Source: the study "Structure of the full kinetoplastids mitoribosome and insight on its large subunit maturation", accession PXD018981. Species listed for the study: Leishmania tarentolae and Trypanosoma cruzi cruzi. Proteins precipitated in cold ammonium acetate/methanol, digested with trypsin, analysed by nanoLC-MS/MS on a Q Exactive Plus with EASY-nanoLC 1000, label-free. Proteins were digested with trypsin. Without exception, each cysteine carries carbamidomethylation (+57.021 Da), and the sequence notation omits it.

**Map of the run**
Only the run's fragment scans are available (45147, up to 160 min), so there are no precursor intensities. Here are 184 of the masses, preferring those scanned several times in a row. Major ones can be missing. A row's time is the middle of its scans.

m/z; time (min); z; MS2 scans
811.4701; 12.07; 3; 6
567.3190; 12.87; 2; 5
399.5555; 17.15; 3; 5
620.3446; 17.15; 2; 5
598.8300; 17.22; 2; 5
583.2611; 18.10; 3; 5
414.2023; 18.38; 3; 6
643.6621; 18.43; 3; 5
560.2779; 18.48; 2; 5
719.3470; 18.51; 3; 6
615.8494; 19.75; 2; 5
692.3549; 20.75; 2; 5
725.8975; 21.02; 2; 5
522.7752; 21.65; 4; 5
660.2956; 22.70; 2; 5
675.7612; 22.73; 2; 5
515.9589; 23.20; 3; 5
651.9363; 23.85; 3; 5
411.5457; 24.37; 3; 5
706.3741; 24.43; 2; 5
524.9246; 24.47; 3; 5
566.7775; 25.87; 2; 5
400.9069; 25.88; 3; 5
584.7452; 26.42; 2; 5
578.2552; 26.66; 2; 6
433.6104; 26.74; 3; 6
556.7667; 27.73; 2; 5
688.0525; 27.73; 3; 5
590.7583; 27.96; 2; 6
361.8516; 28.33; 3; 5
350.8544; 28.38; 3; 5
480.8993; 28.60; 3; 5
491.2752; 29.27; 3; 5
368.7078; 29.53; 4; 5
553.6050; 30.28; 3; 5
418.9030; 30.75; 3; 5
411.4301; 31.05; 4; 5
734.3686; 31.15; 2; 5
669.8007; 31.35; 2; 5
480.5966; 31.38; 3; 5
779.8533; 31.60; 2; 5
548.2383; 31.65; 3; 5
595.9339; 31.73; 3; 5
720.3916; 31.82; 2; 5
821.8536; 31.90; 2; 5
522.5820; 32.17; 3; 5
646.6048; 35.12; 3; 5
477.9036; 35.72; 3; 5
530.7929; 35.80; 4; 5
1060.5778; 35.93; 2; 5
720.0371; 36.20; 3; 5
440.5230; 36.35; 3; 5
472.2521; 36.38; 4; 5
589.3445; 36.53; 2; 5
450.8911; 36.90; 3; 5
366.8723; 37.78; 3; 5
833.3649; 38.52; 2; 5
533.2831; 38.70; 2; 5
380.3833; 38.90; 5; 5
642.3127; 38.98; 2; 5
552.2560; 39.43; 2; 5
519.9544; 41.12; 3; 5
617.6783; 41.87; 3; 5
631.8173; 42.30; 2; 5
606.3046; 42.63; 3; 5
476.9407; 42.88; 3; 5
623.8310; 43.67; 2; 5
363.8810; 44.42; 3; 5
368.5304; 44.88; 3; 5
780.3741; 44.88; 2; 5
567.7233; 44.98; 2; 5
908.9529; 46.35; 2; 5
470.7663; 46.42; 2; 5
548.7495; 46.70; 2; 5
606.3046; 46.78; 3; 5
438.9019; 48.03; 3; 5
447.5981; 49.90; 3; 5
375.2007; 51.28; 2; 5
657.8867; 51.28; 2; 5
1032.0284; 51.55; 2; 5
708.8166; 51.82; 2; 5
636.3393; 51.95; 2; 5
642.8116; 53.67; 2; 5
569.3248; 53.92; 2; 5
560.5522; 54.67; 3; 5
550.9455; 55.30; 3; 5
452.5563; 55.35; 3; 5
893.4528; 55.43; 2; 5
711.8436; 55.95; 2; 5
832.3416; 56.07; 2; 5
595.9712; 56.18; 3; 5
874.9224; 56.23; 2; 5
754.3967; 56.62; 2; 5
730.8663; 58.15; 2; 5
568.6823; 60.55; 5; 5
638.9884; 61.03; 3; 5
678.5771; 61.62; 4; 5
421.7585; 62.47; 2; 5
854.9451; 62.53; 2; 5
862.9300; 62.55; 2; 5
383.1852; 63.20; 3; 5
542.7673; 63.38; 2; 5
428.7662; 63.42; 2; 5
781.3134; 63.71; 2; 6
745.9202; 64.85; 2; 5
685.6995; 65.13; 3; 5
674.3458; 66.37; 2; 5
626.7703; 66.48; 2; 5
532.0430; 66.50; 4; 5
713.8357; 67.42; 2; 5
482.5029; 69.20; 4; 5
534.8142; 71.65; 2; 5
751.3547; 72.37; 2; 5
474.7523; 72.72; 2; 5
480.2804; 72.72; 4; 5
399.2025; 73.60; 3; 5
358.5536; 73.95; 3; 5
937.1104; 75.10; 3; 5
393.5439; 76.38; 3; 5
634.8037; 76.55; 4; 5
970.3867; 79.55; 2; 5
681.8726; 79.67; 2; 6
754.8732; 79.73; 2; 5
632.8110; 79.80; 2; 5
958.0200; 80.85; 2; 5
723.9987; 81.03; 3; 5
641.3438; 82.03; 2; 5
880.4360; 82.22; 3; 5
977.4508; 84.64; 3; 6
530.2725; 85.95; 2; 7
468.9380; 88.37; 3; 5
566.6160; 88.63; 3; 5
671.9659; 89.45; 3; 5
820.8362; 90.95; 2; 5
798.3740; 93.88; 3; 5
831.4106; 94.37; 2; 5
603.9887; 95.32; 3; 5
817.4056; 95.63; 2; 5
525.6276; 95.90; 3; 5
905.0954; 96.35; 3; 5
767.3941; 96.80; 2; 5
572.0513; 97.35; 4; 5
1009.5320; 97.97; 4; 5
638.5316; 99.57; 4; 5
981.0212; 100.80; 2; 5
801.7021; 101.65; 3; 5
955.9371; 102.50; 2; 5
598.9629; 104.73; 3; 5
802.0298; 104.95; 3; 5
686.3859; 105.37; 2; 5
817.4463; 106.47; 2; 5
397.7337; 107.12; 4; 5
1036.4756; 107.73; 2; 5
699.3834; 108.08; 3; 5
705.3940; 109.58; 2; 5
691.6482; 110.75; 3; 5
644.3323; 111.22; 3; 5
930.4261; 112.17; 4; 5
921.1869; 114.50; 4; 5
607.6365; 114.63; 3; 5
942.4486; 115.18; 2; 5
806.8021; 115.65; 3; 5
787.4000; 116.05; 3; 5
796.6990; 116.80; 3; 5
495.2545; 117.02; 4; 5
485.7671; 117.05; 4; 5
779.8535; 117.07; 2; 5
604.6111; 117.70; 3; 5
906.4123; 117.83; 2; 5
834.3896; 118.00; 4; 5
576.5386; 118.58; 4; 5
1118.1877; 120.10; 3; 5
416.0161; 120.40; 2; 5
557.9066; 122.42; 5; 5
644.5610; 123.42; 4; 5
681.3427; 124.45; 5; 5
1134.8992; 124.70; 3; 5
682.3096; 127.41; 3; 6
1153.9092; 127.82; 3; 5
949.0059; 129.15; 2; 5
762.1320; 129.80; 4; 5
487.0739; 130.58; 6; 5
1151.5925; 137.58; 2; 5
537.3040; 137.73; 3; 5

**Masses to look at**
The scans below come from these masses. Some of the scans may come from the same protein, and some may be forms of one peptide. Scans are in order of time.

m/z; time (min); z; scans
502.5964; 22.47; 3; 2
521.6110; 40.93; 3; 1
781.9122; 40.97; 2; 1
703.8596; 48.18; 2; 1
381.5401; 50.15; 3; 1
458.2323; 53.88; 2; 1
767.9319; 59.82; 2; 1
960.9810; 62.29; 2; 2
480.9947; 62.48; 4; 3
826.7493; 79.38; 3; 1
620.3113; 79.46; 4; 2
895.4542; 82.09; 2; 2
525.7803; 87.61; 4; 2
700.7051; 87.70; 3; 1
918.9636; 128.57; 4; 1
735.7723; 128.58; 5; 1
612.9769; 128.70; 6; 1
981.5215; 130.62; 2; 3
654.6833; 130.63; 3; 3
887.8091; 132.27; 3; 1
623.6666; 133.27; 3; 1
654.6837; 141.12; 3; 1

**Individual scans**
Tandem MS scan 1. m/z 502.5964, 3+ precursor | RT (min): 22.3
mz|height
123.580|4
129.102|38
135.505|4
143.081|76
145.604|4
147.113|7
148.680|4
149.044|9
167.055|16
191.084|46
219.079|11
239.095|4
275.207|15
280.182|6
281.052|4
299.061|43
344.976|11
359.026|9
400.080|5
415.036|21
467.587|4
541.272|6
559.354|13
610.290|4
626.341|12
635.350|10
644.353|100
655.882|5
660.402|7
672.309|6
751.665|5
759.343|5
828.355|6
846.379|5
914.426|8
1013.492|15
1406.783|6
Sequence: SMPRAESSTGGAVKK
Confidence: 0.99
Source protein: Uncharacterized protein (ECC02_004773, A0A7J6Y819, Trypanosoma cruzi)
Fragment matches: 147.113 (y1 +K) | 275.207 (y2 +K) | 559.354 (y6) | 280.182 (y6^2) | 660.402 (y7 +T) | 644.353 (y13^2) | 219.079 (b2 +SM) | 672.309 (b6) | 759.343 (b7 +S) | 846.379 (b8 +S) | 129.102 (y1-18) | 635.350 (y13-18^2) | 191.084 (a2) | 541.272 (int(PRAES))

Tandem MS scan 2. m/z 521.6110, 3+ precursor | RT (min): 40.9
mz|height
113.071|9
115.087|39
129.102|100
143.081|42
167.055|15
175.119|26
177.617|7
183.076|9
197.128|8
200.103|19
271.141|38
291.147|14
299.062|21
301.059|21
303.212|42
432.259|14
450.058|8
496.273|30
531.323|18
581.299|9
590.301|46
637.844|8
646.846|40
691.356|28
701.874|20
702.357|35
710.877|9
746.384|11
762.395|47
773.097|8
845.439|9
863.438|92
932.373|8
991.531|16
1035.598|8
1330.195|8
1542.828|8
Sequence: AAQLGMKTACVEKR
Confidence: 0.99
Source protein: Dihydrolipoyl dehydrogenase (ECC02_003979, A0A7J6Y8L3, Trypanosoma cruzi)
Fragment matches: 175.119 (y1 +R) | 303.212 (y2 +K) | 432.259 (y3 +E) | 531.323 (y4 +V) | 691.356 (y5 +C) | 762.395 (y6 +A) | 863.438 (y7 +T) | 991.531 (y8 +K) | 496.273 (y8^2) | 590.301 (y10^2 +GM) | 646.846 (y11^2 +L) | 710.877 (y12^2 +Q) | 746.384 (y13^2 +A) | 143.081 (b2 +AA) | 271.141 (b3 +Q) | 845.439 (y7-18) | 581.299 (y10-18^2) | 637.844 (y11-18^2) | 701.874 (y12-18^2) | 702.357 (y12-17^2) | 115.087 (a2) | 200.103 (int(AQ))

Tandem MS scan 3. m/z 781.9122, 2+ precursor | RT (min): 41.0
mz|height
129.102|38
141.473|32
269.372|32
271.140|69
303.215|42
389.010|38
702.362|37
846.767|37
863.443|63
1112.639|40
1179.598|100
The same neutral mass as scan 2, in a different charge state and at about the same time. The peaks in common include scan 2's b3, y2 and y7.
Sequence: AAQLGMKTACVEKR
Confidence: 0.90
Source protein: Dihydrolipoyl dehydrogenase (ECC02_003979, A0A7J6Y8L3, Trypanosoma cruzi)
Fragment matches: 303.215 (y2 +KR) | 863.443 (y7) | 1179.598 (y10 +GMK) | 271.140 (b3 +AAQ) | 702.362 (y12-17^2)

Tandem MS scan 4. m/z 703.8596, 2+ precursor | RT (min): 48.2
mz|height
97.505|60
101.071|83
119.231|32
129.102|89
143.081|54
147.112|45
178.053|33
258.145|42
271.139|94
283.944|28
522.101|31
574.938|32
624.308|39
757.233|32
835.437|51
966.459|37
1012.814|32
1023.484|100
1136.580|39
Compared with scan 3, the neutral mass is about 156.11 Da lighter. Recurring here: that scan's b3. Shifted by that mass: scan 3's y2 to 147.112 (y1 here), y10 to 1023.484 (y9 here).
Sequence: AAQLGMKTACVEK
Confidence: 0.99
Source protein: Dihydrolipoyl dehydrogenase (ECC02_003979, A0A7J6Y8L3, Trypanosoma cruzi)
Fragment matches: 147.112 (y1 +K) | 835.437 (y7) | 966.459 (y8 +M) | 1023.484 (y9 +G) | 1136.580 (y10 +L) | 143.081 (b2 +AA) | 271.139 (b3 +Q) | 129.102 (y1-18) | 258.145 (y2-18) | 624.308 (y11-17^2) | 101.071 (immonium Q)

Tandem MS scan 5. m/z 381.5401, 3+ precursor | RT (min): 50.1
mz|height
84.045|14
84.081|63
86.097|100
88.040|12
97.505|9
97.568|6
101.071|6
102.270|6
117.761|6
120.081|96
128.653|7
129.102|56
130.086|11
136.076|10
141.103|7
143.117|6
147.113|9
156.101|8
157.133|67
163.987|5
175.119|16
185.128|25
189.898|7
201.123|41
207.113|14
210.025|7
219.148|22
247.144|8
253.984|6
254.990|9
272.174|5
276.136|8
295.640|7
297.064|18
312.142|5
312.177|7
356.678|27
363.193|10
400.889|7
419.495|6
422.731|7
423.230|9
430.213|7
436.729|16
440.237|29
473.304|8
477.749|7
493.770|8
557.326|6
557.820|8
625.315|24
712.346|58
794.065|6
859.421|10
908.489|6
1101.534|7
Sequence: ALVFSGQGAHR
Confidence: 0.99
Source protein: [acyl-carrier-protein] S-malonyltransferase (ECC02_001358, A0A7J6YFR4, Trypanosoma cruzi)
Fragment matches: 175.119 (y1 +R) | 312.177 (y2 +H) | 440.237 (y4 +GA) | 625.315 (y6 +GQ) | 712.346 (y7 +S) | 356.678 (y7^2) | 859.421 (y8 +F) | 430.213 (y8^2) | 185.128 (b2 +AL) | 276.136 (y5-17^2) | 157.133 (a2) | 219.148 (int(VF-28)) | 247.144 (int(VF)) | 84.045 (immonium Q-17) | 86.097 (immonium L/I) | 101.071 (immonium Q) | 120.081 (immonium F)

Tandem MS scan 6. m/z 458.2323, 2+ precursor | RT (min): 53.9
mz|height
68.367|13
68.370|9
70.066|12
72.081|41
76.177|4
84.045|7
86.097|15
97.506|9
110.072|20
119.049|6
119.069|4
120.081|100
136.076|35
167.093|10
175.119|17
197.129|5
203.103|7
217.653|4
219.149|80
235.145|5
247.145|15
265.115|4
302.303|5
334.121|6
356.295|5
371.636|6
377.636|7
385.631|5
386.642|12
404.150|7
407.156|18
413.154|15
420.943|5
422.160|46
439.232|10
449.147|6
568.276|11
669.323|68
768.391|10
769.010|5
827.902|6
Sequence: FVTETYR
Confidence: 0.99
Source protein: Uncharacterized protein (ECC02_004773, A0A7J6Y819, Trypanosoma cruzi)
Fragment matches: 175.119 (y1 +R) | 439.232 (y3 +TY) | 568.276 (y4 +E) | 669.323 (y5 +T) | 768.391 (y6 +V) | 247.145 (b2 +FV) | 219.149 (a2) | 72.081 (immonium V) | 84.045 (immonium E-18) | 120.081 (immonium F) | 136.076 (immonium Y)

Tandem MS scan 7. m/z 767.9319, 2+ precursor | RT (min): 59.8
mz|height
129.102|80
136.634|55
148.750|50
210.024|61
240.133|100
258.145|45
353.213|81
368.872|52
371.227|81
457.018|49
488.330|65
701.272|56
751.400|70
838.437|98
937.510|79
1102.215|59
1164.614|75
Sequence: EKLNLVSPHVAAEK
Confidence: 0.90
Source protein: Uncharacterized protein (ECC02_004773, A0A7J6Y819, Trypanosoma cruzi)
Fragment matches: 751.400 (y7) | 838.437 (y8 +S) | 937.510 (y9 +V) | 1164.614 (y11 +NL) | 258.145 (b2 +EK) | 371.227 (b3 +L) | 129.102 (y1-18) | 240.133 (b2-18) | 353.213 (b3-18)

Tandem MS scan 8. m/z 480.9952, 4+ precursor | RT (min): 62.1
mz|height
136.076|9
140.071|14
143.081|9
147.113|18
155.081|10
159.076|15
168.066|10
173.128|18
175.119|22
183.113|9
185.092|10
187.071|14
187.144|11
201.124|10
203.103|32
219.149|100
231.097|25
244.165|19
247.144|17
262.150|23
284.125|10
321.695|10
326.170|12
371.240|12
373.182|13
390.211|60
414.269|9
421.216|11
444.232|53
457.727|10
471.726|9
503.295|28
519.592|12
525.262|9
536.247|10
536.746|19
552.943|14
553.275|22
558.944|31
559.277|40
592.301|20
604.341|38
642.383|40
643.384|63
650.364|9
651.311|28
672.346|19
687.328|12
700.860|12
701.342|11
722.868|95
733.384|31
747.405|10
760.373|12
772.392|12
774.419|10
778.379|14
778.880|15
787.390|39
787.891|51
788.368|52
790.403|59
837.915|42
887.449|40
Sequence: FVTETYRHPGETLQSR
Confidence: 0.99
Source protein: Uncharacterized protein (ECC02_004773, A0A7J6Y819, Trypanosoma cruzi)
Fragment matches: 175.119 (y1 +R) | 262.150 (y2 +S) | 390.211 (y3 +Q) | 503.295 (y4 +L) | 604.341 (y5 +T) | 733.384 (y6 +E) | 790.403 (y7 +G) | 887.449 (y8 +P) | 444.232 (y8^2) | 672.346 (y11^2 +YRH) | 722.868 (y12^2 +T) | 787.390 (y13^2 +E) | 525.262 (y13^3) | 837.915 (y14^2 +T) | 558.944 (y14^3) | 247.144 (b2 +FV) | 373.182 (y3-17) | 772.392 (y7-18) | 778.379 (y13-18^2) | 778.880 (y13-17^2) | 219.149 (a2) | 155.081 (int(PG)) | 159.076 (int(GE-28)) | 173.128 (int(VT-28)) | 183.113 (int(VT-18)) | 187.071 (int(GE)) | 201.124 (int(VT)) | 203.103 (int(TE-28)) | 231.097 (int(TE)) | 284.125 (int(PGE)) | 421.216 (int(TYR)) | 136.076 (immonium Y) | 559.277 (y14^3 M+1) | 787.891 (y13^2 M+1)

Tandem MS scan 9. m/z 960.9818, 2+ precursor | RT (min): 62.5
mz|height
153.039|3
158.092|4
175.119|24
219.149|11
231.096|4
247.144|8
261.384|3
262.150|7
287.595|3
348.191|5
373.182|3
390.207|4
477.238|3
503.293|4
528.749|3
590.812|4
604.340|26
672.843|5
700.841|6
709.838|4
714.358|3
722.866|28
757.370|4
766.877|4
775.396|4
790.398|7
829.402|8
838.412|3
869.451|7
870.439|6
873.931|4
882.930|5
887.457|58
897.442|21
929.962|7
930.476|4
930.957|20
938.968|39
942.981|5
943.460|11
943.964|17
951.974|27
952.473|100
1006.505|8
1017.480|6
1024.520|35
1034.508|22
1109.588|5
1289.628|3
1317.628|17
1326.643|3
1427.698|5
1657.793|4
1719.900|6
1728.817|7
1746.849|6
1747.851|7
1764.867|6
Same neutral mass as scan 8, at another charge and at about the same time. Recurring here: that scan's y1, y2, y3, y4, y5, y7, y8 and y12^2.
Sequence: FVTETYRHPGETLQSR
Confidence: 0.99
Source protein: Uncharacterized protein (ECC02_004773, A0A7J6Y819, Trypanosoma cruzi)
Fragment matches: 175.119 (y1 +R) | 262.150 (y2 +S) | 390.207 (y3 +Q) | 503.293 (y4 +L) | 604.340 (y5 +T) | 790.398 (y7 +GE) | 887.457 (y8 +P) | 1024.520 (y9 +H) | 590.812 (y10^2 +R) | 722.866 (y12^2 +TY) | 247.144 (b2 +FV) | 348.191 (b3 +T) | 477.238 (b4 +E) | 897.442 (b7 +TYR) | 1034.508 (b8 +H) | 1317.628 (b11 +PGE) | 709.838 (b12^2 +T) | 1746.849 (b15 +LQS) | 873.931 (b15^2) | 158.092 (y1-17) | 373.182 (y3-17) | 869.451 (y8-18) | 870.439 (y8-17) | 1006.505 (y9-18) | 1326.643 (y11-17) | 1427.698 (y12-17) | 714.358 (y12-17^2) | 1657.793 (y14-17) | 829.402 (y14-17^2) | 1017.480 (b8-17) | 757.370 (b13-18^2) | 1728.817 (b15-18) | 219.149 (a2) | 1289.628 (a11) | 951.974 (precursor-18^2) | 952.473 (precursor-17^2) | 231.096 (int(TE)) | 1747.851 (b15 M+1)

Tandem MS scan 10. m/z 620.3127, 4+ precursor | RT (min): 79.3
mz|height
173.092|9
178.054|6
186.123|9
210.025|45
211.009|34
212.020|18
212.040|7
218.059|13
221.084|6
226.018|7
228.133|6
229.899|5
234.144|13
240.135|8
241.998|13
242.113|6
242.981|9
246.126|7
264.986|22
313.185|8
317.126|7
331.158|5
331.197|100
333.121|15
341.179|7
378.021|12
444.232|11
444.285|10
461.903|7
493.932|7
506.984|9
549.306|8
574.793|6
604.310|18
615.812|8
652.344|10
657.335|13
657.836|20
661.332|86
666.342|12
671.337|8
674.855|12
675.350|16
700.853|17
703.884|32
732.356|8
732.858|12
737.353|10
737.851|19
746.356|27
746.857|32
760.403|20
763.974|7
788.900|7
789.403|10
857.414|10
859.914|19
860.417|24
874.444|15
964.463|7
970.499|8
Sequence: TACVEKRGTLGGTCLNVGCIPSK
Confidence: 0.99
Source protein: Dihydrolipoyl dehydrogenase (ECC02_003979, A0A7J6Y8L3, Trypanosoma cruzi)
Fragment matches: 234.144 (y2 +SK) | 331.197 (y3 +P) | 444.285 (y4 +I) | 604.310 (y5 +C) | 661.332 (y6 +G) | 760.403 (y7 +V) | 874.444 (y8 +N) | 788.900 (y15^2) | 173.092 (b2 +TA) | 333.121 (b3 +C) | 615.812 (b12^2) | 666.342 (b13^2 +T) | 746.356 (b14^2 +C) | 859.914 (b16^2 +LN) | 313.185 (y3-18) | 857.414 (y8-17) | 970.499 (y9-17) | 657.335 (b13-18^2) | 657.836 (b13-17^2) | 737.353 (b14-18^2) | 737.851 (b14-17^2) | 218.059 (int(GC)) | 228.133 (int(LN)) | 317.126 (int(VGC)) | 746.857 (b14^2 M+1) | 789.403 (y15^2 M+1) | 860.417 (b16^2 M+1)

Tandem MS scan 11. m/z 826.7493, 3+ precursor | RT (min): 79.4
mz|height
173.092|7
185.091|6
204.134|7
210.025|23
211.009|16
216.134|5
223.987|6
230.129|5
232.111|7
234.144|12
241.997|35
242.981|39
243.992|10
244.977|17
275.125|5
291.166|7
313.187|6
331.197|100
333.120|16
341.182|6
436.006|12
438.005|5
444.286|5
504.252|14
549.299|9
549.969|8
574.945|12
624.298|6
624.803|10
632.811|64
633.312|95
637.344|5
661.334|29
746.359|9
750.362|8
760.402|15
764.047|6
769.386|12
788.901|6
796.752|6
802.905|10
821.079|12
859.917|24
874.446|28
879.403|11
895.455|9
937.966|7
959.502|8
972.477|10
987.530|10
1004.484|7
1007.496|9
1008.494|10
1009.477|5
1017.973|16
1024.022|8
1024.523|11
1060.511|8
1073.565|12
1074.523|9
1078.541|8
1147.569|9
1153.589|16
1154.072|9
Same neutral mass as scan 10, in a different charge state and at about the same time. The peaks in common include scan 10's b16^2, y2, y3, y4, y6, y7, y8 and y15^2.
Sequence: TACVEKRGTLGGTCLNVGCIPSK
Confidence: 0.99
Source protein: Dihydrolipoyl dehydrogenase (ECC02_003979, A0A7J6Y8L3, Trypanosoma cruzi)
Fragment matches: 234.144 (y2 +SK) | 331.197 (y3 +P) | 444.286 (y4 +I) | 661.334 (y6 +GC) | 760.402 (y7 +V) | 874.446 (y8 +N) | 987.530 (y9 +L) | 1147.569 (y10 +C) | 624.803 (y11^2 +T) | 788.901 (y15^2) | 895.455 (y17^2 +RG) | 959.502 (y18^2 +K) | 1024.022 (y19^2 +E) | 1073.565 (y20^2 +V) | 1153.589 (y21^2 +C) | 769.386 (y21^3) | 173.092 (b2 +TA) | 333.120 (b3 +C) | 746.359 (b14^2) | 802.905 (b15^2 +L) | 859.917 (b16^2 +N) | 937.966 (b18^2 +VG) | 1017.973 (b19^2 +C) | 1074.523 (b20^2 +I) | 216.134 (y2-18) | 313.187 (y3-18) | 1009.477 (b19-17^2) | 821.079 (precursor-17^3) | 185.091 (int(PS)) | 1024.523 (y19^2 M+1)

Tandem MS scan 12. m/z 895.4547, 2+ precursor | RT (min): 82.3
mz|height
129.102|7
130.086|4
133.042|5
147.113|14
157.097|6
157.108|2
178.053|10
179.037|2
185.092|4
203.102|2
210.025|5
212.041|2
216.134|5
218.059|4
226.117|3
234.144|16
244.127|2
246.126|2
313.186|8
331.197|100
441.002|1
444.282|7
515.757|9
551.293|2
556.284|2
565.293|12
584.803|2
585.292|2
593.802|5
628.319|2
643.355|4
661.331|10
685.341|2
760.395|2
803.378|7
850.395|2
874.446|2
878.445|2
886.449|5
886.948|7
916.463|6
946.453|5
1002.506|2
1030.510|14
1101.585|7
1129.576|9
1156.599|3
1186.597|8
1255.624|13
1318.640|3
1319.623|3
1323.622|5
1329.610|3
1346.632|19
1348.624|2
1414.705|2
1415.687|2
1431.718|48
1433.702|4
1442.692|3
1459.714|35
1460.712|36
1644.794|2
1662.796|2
Relative to scan 10, this peptide measures about 688.33 Da lighter. Shared peaks include that scan's y2, y3, y4, y6, y7 and y8. Shifted by that mass, divided by the ion's charge: that scan's b16^2 to 515.757 (b10^2 here).
Sequence: RGTLGGTCLNVGCIPSK
Confidence: 0.99
Source protein: Dihydrolipoyl dehydrogenase (ECC02_003979, A0A7J6Y8L3, Trypanosoma cruzi)
Fragment matches: 147.113 (y1 +K) | 234.144 (y2 +S) | 331.197 (y3 +P) | 444.282 (y4 +I) | 661.331 (y6 +GC) | 760.395 (y7 +V) | 874.446 (y8 +N) | 643.355 (b7) | 803.378 (b8 +C) | 916.463 (b9 +L) | 1030.510 (b10 +N) | 515.757 (b10^2) | 1129.576 (b11 +V) | 565.293 (b11^2) | 1186.597 (b12 +G) | 593.802 (b12^2) | 1346.632 (b13 +C) | 1459.714 (b14 +I) | 129.102 (y1-18) | 130.086 (y1-17) | 216.134 (y2-18) | 313.186 (y3-18) | 556.284 (b11-18^2) | 584.803 (b12-18^2) | 585.292 (b12-17^2) | 1329.610 (b13-17) | 1442.692 (b14-17) | 1002.506 (a10) | 1101.585 (a11) | 1318.640 (a13) | 1431.718 (a14) | 886.449 (precursor-18^2) | 886.948 (precursor-17^2) | 157.097 (int(VG)) | 185.092 (int(PS)) | 218.059 (int(GC)) | 133.042 (immonium C(cam)) | 1460.712 (b14 M+1)

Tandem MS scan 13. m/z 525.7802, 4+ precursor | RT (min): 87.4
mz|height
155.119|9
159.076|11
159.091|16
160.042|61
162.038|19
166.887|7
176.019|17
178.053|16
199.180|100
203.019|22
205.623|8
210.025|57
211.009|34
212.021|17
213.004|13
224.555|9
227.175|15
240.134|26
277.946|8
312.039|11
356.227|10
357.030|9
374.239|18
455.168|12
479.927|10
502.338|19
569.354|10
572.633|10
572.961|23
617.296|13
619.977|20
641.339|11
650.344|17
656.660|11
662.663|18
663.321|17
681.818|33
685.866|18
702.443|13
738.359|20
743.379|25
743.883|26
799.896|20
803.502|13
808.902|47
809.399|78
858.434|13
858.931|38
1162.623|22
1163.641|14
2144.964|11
Sequence: LIGTVMDAHTEETSIKGGLK
Confidence: 0.99
Source protein: Uncharacterized protein (LtaPh_2005800, A0A640KL05, Leishmania tarentolae)
Fragment matches: 374.239 (y4) | 502.338 (y5 +K) | 702.443 (y7 +SI) | 803.502 (y8 +T) | 1162.623 (y11 +TEE) | 650.344 (y12^2 +H) | 685.866 (y13^2 +A) | 743.379 (y14^2 +D) | 808.902 (y15^2 +M) | 858.434 (y16^2 +V) | 572.633 (y16^3) | 227.175 (b2 +LI) | 799.896 (b15^2) | 356.227 (y4-18) | 641.339 (y12-18^2) | 199.180 (a2) | 455.168 (int(MDAH)) | 743.883 (y14^2 M+1) | 809.399 (y15^2 M+1)

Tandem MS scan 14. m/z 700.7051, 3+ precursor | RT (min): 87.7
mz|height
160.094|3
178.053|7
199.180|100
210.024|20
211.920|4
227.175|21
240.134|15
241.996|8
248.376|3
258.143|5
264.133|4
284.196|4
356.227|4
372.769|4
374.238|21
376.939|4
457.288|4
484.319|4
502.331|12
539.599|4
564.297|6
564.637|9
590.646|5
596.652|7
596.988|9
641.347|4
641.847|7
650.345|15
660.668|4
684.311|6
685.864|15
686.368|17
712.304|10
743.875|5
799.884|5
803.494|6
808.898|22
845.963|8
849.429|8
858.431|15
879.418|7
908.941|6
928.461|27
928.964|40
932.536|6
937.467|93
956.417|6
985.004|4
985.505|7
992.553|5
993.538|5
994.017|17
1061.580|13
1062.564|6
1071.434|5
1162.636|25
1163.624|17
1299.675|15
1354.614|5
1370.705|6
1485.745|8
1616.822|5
The same neutral mass as scan 13, at another charge and at about the same time. The peaks in common include scan 13's y4, y5, y8, y11, y12^2, y13^2, y15^2 and y16^2.
Sequence: LIGTVMDAHTEETSIKGGLK
Confidence: 0.99
Source protein: Uncharacterized protein (LtaPh_2005800, A0A640KL05, Leishmania tarentolae)
Fragment matches: 374.238 (y4) | 502.331 (y5 +K) | 803.494 (y8 +TSI) | 932.536 (y9 +E) | 1061.580 (y10 +E) | 1162.636 (y11 +T) | 1299.675 (y12 +H) | 650.345 (y12^2) | 1370.705 (y13 +A) | 685.864 (y13^2) | 1485.745 (y14 +D) | 808.898 (y15^2 +M) | 858.431 (y16^2 +V) | 937.467 (y18^2 +GT) | 994.017 (y19^2 +I) | 227.175 (b2 +LI) | 284.196 (b3 +G) | 799.884 (b15^2) | 356.227 (y4-18) | 641.347 (y12-18^2) | 849.429 (y16-18^2) | 928.461 (y18-18^2) | 928.964 (y18-17^2) | 985.004 (y19-18^2) | 985.505 (y19-17^2) | 199.180 (a2) | 240.134 (int(GTV-18)) | 258.143 (int(GTV)) | 686.368 (y13^2 M+1)

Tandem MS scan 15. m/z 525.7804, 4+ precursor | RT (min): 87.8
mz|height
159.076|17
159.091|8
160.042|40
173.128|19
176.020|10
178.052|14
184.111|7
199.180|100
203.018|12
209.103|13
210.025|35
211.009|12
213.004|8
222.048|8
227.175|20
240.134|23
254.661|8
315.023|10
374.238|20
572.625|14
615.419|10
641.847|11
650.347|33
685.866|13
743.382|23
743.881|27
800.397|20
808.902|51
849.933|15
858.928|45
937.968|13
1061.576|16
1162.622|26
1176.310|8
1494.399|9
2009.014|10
The same precursor as scan 13 and at about the same time. The peaks in common include that scan's b2, y4, y11, y12^2, y13^2, y14^2, y15^2 and y16^3.
Sequence: LIGTVMDAHTEETSIKGGLK
Confidence: 0.99
Source protein: Uncharacterized protein (LtaPh_2005800, A0A640KL05, Leishmania tarentolae)
Fragment matches: 374.238 (y4) | 615.419 (y6 +IK) | 1061.576 (y10) | 1162.622 (y11 +T) | 650.347 (y12^2 +H) | 685.866 (y13^2 +A) | 743.382 (y14^2 +D) | 808.902 (y15^2 +M) | 572.625 (y16^3 +V) | 227.175 (b2 +LI) | 199.180 (a2) | 159.076 (int(GT)) | 209.103 (int(AH)) | 743.881 (y14^2 M+1)

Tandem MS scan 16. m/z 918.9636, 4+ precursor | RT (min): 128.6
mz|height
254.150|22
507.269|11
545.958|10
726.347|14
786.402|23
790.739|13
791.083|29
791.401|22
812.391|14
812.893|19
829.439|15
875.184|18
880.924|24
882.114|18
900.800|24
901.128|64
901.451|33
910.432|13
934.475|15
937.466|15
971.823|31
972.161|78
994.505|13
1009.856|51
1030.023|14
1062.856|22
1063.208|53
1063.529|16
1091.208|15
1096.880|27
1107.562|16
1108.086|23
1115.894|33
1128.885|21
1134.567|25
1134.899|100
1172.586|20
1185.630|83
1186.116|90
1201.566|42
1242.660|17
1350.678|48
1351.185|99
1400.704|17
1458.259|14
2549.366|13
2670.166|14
Sequence: GTLGGTCLNVGCIPSKALLHATHLYHDAHANFAR
Confidence: 0.90
Source protein: Dihydrolipoyl dehydrogenase (ECC02_003979, A0A7J6Y8L3, Trypanosoma cruzi)
Fragment matches: 507.269 (y4) | 786.402 (y7 +AHA) | 1201.566 (y10 +YHD) | 726.347 (y12^2 +HL) | 812.391 (y14^2 +AT) | 880.924 (y15^2 +H) | 937.466 (y16^2 +L) | 1185.630 (y21^2) | 790.739 (y21^3) | 1350.678 (y24^2 +GCI) | 900.800 (y24^3) | 971.823 (y26^3 +NV) | 1062.856 (y28^3 +CL) | 1134.567 (y31^3 +GGT) | 254.150 (b3-18) | 812.893 (y14^2 M+1) | 901.128 (y24^3 M+1) | 972.161 (y26^3 M+1) | 1351.185 (y24^2 M+1)

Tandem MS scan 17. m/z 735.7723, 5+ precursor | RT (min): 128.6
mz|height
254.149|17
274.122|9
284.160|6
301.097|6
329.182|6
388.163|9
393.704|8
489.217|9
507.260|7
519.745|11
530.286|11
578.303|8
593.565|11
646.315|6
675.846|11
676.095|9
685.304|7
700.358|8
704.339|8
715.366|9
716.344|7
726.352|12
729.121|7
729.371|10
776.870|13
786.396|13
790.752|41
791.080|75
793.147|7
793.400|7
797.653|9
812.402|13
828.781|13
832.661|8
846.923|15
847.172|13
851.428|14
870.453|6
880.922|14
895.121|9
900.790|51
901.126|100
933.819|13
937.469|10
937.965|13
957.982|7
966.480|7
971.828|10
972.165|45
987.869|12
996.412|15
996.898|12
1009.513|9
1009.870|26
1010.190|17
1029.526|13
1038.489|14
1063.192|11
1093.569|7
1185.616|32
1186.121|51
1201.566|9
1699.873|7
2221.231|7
Sequence: GTLGGTCLNVGCIPSKALLHATHLYHDAHANFAR as its M+2 isotope
Confidence: 0.95
Source protein: Dihydrolipoyl dehydrogenase (ECC02_003979, A0A7J6Y8L3, Trypanosoma cruzi)
Fragment matches: 507.260 (y4) | 578.303 (y5 +A) | 715.366 (y6 +H) | 786.396 (y7 +A) | 393.704 (y7^2) | 1038.489 (y9 +HD) | 519.745 (y9^2) | 1201.566 (y10 +Y) | 726.352 (y12^2 +HL) | 776.870 (y13^2 +T) | 812.402 (y14^2 +A) | 880.922 (y15^2 +H) | 937.469 (y16^2 +L) | 1029.526 (y18^2 +AL) | 1093.569 (y19^2 +K) | 729.371 (y19^3) | 1185.616 (y21^2 +PS) | 790.752 (y21^3) | 900.790 (y24^3 +GCI) | 933.819 (y25^3 +V) | 971.828 (y26^3 +N) | 1009.513 (y27^3 +L) | 329.182 (b4) | 254.149 (b3-18) | 388.163 (int(CLN)) | 791.080 (y21^3 M+1) | 901.126 (y24^3 M+1) | 937.965 (y16^2 M+1) | 972.165 (y26^3 M+1) | 1186.121 (y21^2 M+1)

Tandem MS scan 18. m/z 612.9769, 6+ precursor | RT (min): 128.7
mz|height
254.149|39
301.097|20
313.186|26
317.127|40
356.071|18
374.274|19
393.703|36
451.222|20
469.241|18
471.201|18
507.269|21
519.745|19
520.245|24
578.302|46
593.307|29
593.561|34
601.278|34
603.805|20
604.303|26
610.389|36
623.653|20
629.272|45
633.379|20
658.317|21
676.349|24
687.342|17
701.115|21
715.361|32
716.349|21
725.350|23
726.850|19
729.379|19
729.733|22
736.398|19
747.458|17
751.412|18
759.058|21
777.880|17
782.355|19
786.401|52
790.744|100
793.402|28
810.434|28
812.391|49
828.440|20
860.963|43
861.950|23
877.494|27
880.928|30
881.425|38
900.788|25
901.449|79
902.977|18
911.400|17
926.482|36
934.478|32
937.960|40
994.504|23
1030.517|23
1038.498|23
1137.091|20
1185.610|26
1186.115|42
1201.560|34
The same neutral mass as scan 16, at another charge and at about the same time. The peaks in common include that scan's y4, y7, y10, y14^2, y15^2, y21^2, y21^3 and y24^3.
Sequence: GTLGGTCLNVGCIPSKALLHATHLYHDAHANFAR
Confidence: 0.90
Source protein: Dihydrolipoyl dehydrogenase (ECC02_003979, A0A7J6Y8L3, Trypanosoma cruzi)
Fragment matches: 507.269 (y4) | 578.302 (y5 +A) | 715.361 (y6 +H) | 786.401 (y7 +A) | 393.703 (y7^2) | 451.222 (y8^2 +D) | 1038.498 (y9 +H) | 519.745 (y9^2) | 1201.560 (y10 +Y) | 601.278 (y10^2) | 812.391 (y14^2) | 880.928 (y15^2 +H) | 729.379 (y19^3) | 1137.091 (y20^2 +S) | 1185.610 (y21^2 +P) | 790.744 (y21^3) | 828.440 (y22^3 +I) | 900.788 (y24^3 +GC) | 254.149 (b3-18) | 469.241 (b6-18) | 629.272 (b7-18) | 313.186 (int(PSK)) | 317.127 (int(VGC)) | 610.389 (int(PSKALL)) | 520.245 (y9^2 M+1) | 881.425 (y15^2 M+1) | 1186.115 (y21^2 M+1)

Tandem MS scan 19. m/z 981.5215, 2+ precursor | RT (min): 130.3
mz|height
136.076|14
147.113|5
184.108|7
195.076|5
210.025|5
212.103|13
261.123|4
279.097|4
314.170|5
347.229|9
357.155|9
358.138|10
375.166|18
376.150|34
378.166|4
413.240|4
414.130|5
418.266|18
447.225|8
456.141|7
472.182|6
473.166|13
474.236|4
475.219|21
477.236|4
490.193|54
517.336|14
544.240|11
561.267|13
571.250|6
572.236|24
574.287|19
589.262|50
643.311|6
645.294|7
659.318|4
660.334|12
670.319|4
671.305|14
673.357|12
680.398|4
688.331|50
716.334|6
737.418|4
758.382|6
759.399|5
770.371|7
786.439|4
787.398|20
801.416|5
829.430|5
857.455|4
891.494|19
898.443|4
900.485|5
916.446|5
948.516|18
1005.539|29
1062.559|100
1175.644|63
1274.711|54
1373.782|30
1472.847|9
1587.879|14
Sequence: NPYDVVVIGGGPGGYVASIK
Confidence: 0.99
Source protein: Dihydrolipoyl dehydrogenase (ECC02_003979, A0A7J6Y8L3, Trypanosoma cruzi)
Fragment matches: 147.113 (y1 +K) | 347.229 (y3 +SI) | 418.266 (y4 +A) | 517.336 (y5 +V) | 680.398 (y6 +Y) | 737.418 (y7 +G) | 891.494 (y9 +PG) | 948.516 (y10 +G) | 1005.539 (y11 +G) | 1062.559 (y12 +G) | 1175.644 (y13 +I) | 1274.711 (y14 +V) | 1373.782 (y15 +V) | 1472.847 (y16 +V) | 1587.879 (y17 +D) | 212.103 (b2 +NP) | 375.166 (b3 +Y) | 490.193 (b4 +D) | 589.262 (b5 +V) | 688.331 (b6 +V) | 787.398 (b7 +V) | 900.485 (b8 +I) | 195.076 (b2-17) | 357.155 (b3-18) | 358.138 (b3-17) | 472.182 (b4-18) | 473.166 (b4-17) | 571.250 (b5-18) | 572.236 (b5-17) | 670.319 (b6-18) | 671.305 (b6-17) | 770.371 (b7-17) | 184.108 (a2) | 561.267 (a5) | 660.334 (a6) | 759.399 (a7) | 261.123 (int(PY)) | 279.097 (int(YD)) | 314.170 (int(DVV)) | 376.150 (int(PYD)) | 378.166 (int(YDV)) | 413.240 (int(DVVV)) | 474.236 (int(PGGYV)) | 475.219 (int(PYDV)) | 477.236 (int(YDVV)) | 574.287 (int(PYDVV)) | 673.357 (int(PYDVVV)) | 136.076 (immonium Y)

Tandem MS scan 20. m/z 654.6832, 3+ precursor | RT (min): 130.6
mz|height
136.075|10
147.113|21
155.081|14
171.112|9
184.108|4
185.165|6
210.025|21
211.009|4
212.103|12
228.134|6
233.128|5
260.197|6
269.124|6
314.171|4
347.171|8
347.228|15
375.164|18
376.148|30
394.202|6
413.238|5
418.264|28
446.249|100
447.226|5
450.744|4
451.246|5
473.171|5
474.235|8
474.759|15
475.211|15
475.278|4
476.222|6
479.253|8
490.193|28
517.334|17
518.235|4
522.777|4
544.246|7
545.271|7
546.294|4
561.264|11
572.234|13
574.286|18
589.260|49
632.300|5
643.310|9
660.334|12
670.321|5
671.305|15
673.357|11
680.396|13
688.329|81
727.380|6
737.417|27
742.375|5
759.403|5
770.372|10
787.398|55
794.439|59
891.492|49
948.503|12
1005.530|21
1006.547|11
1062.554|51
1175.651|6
The same neutral mass as scan 19, at another charge and at about the same time. Recurring here: that scan's y3, y4, y5, y6, y7, y9, y11 and y12.
Sequence: NPYDVVVIGGGPGGYVASIK
Confidence: 0.99
Source protein: Dihydrolipoyl dehydrogenase (ECC02_003979, A0A7J6Y8L3, Trypanosoma cruzi)
Fragment matches: 147.113 (y1 +K) | 260.197 (y2 +I) | 347.228 (y3 +S) | 418.264 (y4 +A) | 517.334 (y5 +V) | 680.396 (y6 +Y) | 737.417 (y7 +G) | 794.439 (y8 +G) | 891.492 (y9 +P) | 446.249 (y9^2) | 474.759 (y10^2 +G) | 1005.530 (y11 +G) | 1062.554 (y12 +G) | 212.103 (b2 +NP) | 375.164 (b3 +Y) | 490.193 (b4 +D) | 589.260 (b5 +V) | 688.329 (b6 +V) | 787.398 (b7 +V) | 522.777 (y12-18^2) | 572.234 (b5-17) | 670.321 (b6-18) | 671.305 (b6-17) | 770.372 (b7-17) | 184.108 (a2) | 347.171 (a3) | 561.264 (a5) | 660.334 (a6) | 759.403 (a7) | 155.081 (int(GP)) | 171.112 (int(IG)) | 228.134 (int(IGG)) | 269.124 (int(GGGP)) | 314.171 (int(DVV)) | 376.148 (int(PYD)) | 413.238 (int(DVVV)) | 474.235 (int(PGGYV)) | 545.271 (int(PGGYVA)) | 574.286 (int(PYDVV)) | 673.357 (int(PYDVVV)) | 136.075 (immonium Y)

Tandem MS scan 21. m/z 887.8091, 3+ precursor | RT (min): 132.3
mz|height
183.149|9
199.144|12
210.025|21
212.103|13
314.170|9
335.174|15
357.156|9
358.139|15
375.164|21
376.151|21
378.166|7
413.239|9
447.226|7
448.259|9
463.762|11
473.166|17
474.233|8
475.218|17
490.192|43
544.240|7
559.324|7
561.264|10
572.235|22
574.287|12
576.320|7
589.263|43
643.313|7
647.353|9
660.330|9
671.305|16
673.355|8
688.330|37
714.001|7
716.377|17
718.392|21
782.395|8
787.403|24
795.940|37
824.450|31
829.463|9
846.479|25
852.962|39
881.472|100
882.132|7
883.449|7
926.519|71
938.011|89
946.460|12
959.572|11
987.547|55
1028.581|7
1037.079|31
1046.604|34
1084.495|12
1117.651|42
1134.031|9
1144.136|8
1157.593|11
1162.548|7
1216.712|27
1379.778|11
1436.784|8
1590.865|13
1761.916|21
Against scan 19, the neutral mass is about 699.38 Da heavier. The peaks in common include scan 19's b2, b3, b4, b5, b6 and b7. Shifted by that mass: that scan's y1 to 846.479 (y8 here), y3 to 1046.604 (y10 here), y4 to 1117.651 (y11 here), y5 to 1216.712 (y12 here), y6 to 1379.778 (y13 here).
Sequence: NPYDVVVIGGGPGGYVASIKAAQLGMK
Confidence: 0.99
Source protein: Dihydrolipoyl dehydrogenase (ECC02_003979, A0A7J6Y8L3, Trypanosoma cruzi)
Fragment matches: 335.174 (y3 +GMK) | 448.259 (y4 +L) | 576.320 (y5 +Q) | 647.353 (y6 +A) | 718.392 (y7 +A) | 846.479 (y8 +K) | 959.572 (y9 +I) | 1046.604 (y10 +S) | 1117.651 (y11 +A) | 559.324 (y11^2) | 1216.712 (y12 +V) | 1379.778 (y13 +Y) | 1436.784 (y14 +G) | 1590.865 (y16 +PG) | 795.940 (y16^2) | 824.450 (y17^2 +G) | 852.962 (y18^2 +G) | 1761.916 (y19 +G) | 881.472 (y19^2) | 938.011 (y20^2 +I) | 987.547 (y21^2 +V) | 1037.079 (y22^2 +V) | 1144.136 (y24^2 +DV) | 212.103 (b2 +NP) | 375.164 (b3 +Y) | 490.192 (b4 +D) | 589.263 (b5 +V) | 688.330 (b6 +V) | 787.403 (b7 +V) | 829.463 (y8-17) | 1028.581 (y10-18) | 357.156 (b3-18) | 358.139 (b3-17) | 473.166 (b4-17) | 572.235 (b5-17) | 671.305 (b6-17) | 883.449 (b8-17) | 561.264 (a5) | 882.132 (precursor-17^3) | 199.144 (int(VV)) | 314.170 (int(DVV)) | 376.151 (int(PYD)) | 378.166 (int(YDV)) | 413.239 (int(DVVV)) | 474.233 (int(PGGYV)) | 475.218 (int(PYDV)) | 574.287 (int(PYDVV)) | 673.355 (int(PYDVVV))

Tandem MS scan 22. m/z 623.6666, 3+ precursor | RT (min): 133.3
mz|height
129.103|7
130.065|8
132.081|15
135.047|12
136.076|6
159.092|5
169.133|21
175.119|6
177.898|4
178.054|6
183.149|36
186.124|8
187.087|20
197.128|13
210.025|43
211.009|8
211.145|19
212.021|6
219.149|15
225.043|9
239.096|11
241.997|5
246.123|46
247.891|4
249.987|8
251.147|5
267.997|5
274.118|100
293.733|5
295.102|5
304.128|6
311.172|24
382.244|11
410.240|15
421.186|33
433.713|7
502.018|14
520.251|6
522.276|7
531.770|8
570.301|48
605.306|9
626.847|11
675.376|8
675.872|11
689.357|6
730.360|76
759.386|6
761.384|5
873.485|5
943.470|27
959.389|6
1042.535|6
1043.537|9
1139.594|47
Sequence: SWFVPLPVNVPFHSSR
Confidence: 0.99
Source protein: [acyl-carrier-protein] S-malonyltransferase (ECC02_001358, A0A7J6YFR4, Trypanosoma cruzi)
Fragment matches: 175.119 (y1 +R) | 730.360 (y6) | 943.470 (y8 +NV) | 1042.535 (y9 +V) | 1139.594 (y10 +P) | 570.301 (y10^2) | 626.847 (y11^2 +L) | 675.376 (y12^2 +P) | 274.118 (b2 +SW) | 421.186 (b3 +F) | 520.251 (b4 +V) | 246.123 (a2) | 169.133 (int(VP-28)) | 183.149 (int(PL-28)) | 197.128 (int(VP)) | 211.145 (int(PL)) | 311.172 (int(PVN)) | 410.240 (int(PVNV)) | 159.092 (immonium W) | 675.872 (y12^2 M+1)

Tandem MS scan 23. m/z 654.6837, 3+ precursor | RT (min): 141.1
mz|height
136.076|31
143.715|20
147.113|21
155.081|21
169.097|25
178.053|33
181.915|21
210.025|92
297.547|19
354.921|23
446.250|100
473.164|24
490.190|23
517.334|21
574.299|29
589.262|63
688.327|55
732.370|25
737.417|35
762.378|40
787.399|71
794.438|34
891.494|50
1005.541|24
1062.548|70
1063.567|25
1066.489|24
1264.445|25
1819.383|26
The same neutral mass as scan 19, in a different charge state, but 11 min later. The peaks in common include that scan's b6, b7, y1, y5, y7, y9, y11 and y12.
Sequence: NPYDVVVIGGGPGGYVASIK
Confidence: 0.99
Source protein: Dihydrolipoyl dehydrogenase (ECC02_003979, A0A7J6Y8L3, Trypanosoma cruzi)
Fragment matches: 147.113 (y1 +K) | 517.334 (y5) | 737.417 (y7 +GY) | 794.438 (y8 +G) | 891.494 (y9 +P) | 446.250 (y9^2) | 1005.541 (y11 +GG) | 1062.548 (y12 +G) | 490.190 (b4) | 589.262 (b5 +V) | 688.327 (b6 +V) | 787.399 (b7 +V) | 473.164 (b4-17) | 155.081 (int(GP)) | 136.076 (immonium Y)

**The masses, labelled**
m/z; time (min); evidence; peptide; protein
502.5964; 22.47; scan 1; SMPRAESSTGGAVKK; Uncharacterized protein (A0A7J6Y819)
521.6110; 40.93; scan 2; AAQLGMKTACVEKR; Dihydrolipoyl dehydrogenase (A0A7J6Y8L3)
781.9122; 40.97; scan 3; AAQLGMKTACVEKR; Dihydrolipoyl dehydrogenase (A0A7J6Y8L3)
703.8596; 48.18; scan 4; AAQLGMKTACVEK; Dihydrolipoyl dehydrogenase (A0A7J6Y8L3)
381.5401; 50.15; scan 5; ALVFSGQGAHR; [acyl-carrier-protein] S-malonyltransferase (A0A7J6YFR4)
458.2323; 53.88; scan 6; FVTETYR; Uncharacterized protein (A0A7J6Y819)
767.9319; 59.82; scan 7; EKLNLVSPHVAAEK; Uncharacterized protein (A0A7J6Y819)
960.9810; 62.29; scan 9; FVTETYRHPGETLQSR; Uncharacterized protein (A0A7J6Y819)
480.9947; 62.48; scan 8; FVTETYRHPGETLQSR; Uncharacterized protein (A0A7J6Y819)
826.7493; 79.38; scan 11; TACVEKRGTLGGTCLNVGCIPSK; Dihydrolipoyl dehydrogenase (A0A7J6Y8L3)
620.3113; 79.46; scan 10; TACVEKRGTLGGTCLNVGCIPSK; Dihydrolipoyl dehydrogenase (A0A7J6Y8L3)
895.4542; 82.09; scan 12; RGTLGGTCLNVGCIPSK; Dihydrolipoyl dehydrogenase (A0A7J6Y8L3)
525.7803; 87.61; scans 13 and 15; LIGTVMDAHTEETSIKGGLK; Uncharacterized protein (A0A640KL05)
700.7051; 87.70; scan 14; LIGTVMDAHTEETSIKGGLK; Uncharacterized protein (A0A640KL05)
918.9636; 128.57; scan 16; GTLGGTCLNVGCIPSKALLHATHLYHDAHANFAR; Dihydrolipoyl dehydrogenase (A0A7J6Y8L3)
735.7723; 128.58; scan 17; GTLGGTCLNVGCIPSKALLHATHLYHDAHANFAR as its M+2 isotope; Dihydrolipoyl dehydrogenase (A0A7J6Y8L3)
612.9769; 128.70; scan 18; GTLGGTCLNVGCIPSKALLHATHLYHDAHANFAR; Dihydrolipoyl dehydrogenase (A0A7J6Y8L3)
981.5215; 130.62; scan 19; NPYDVVVIGGGPGGYVASIK; Dihydrolipoyl dehydrogenase (A0A7J6Y8L3)
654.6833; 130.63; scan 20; NPYDVVVIGGGPGGYVASIK; Dihydrolipoyl dehydrogenase (A0A7J6Y8L3)
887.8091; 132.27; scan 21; NPYDVVVIGGGPGGYVASIKAAQLGMK; Dihydrolipoyl dehydrogenase (A0A7J6Y8L3)
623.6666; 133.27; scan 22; SWFVPLPVNVPFHSSR; [acyl-carrier-protein] S-malonyltransferase (A0A7J6YFR4)
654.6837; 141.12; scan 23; NPYDVVVIGGGPGGYVASIK; Dihydrolipoyl dehydrogenase (A0A7J6Y8L3)

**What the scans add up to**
- Scans 1, 6, 7, 8 and 9: 4 peptides of Uncharacterized protein (ECC02_004773, A0A7J6Y819, Trypanosoma cruzi). These scans cover residues 552-567 and 628-656 of its 678 residues.
- Scans 2, 3, 4, 10, 11, 12, 16, 17, 18, 19, 20, 21 and 23: 7 peptides of Dihydrolipoyl dehydrogenase (ECC02_003979, A0A7J6Y8L3, Trypanosoma cruzi). These scans cover residues 114-181 of its 581 residues.
- Scans 5 and 22: 2 peptides of [acyl-carrier-protein] S-malonyltransferase (ECC02_001358, A0A7J6YFR4, Trypanosoma cruzi). These scans cover residues 4-14 and 344-359 of its 542 residues.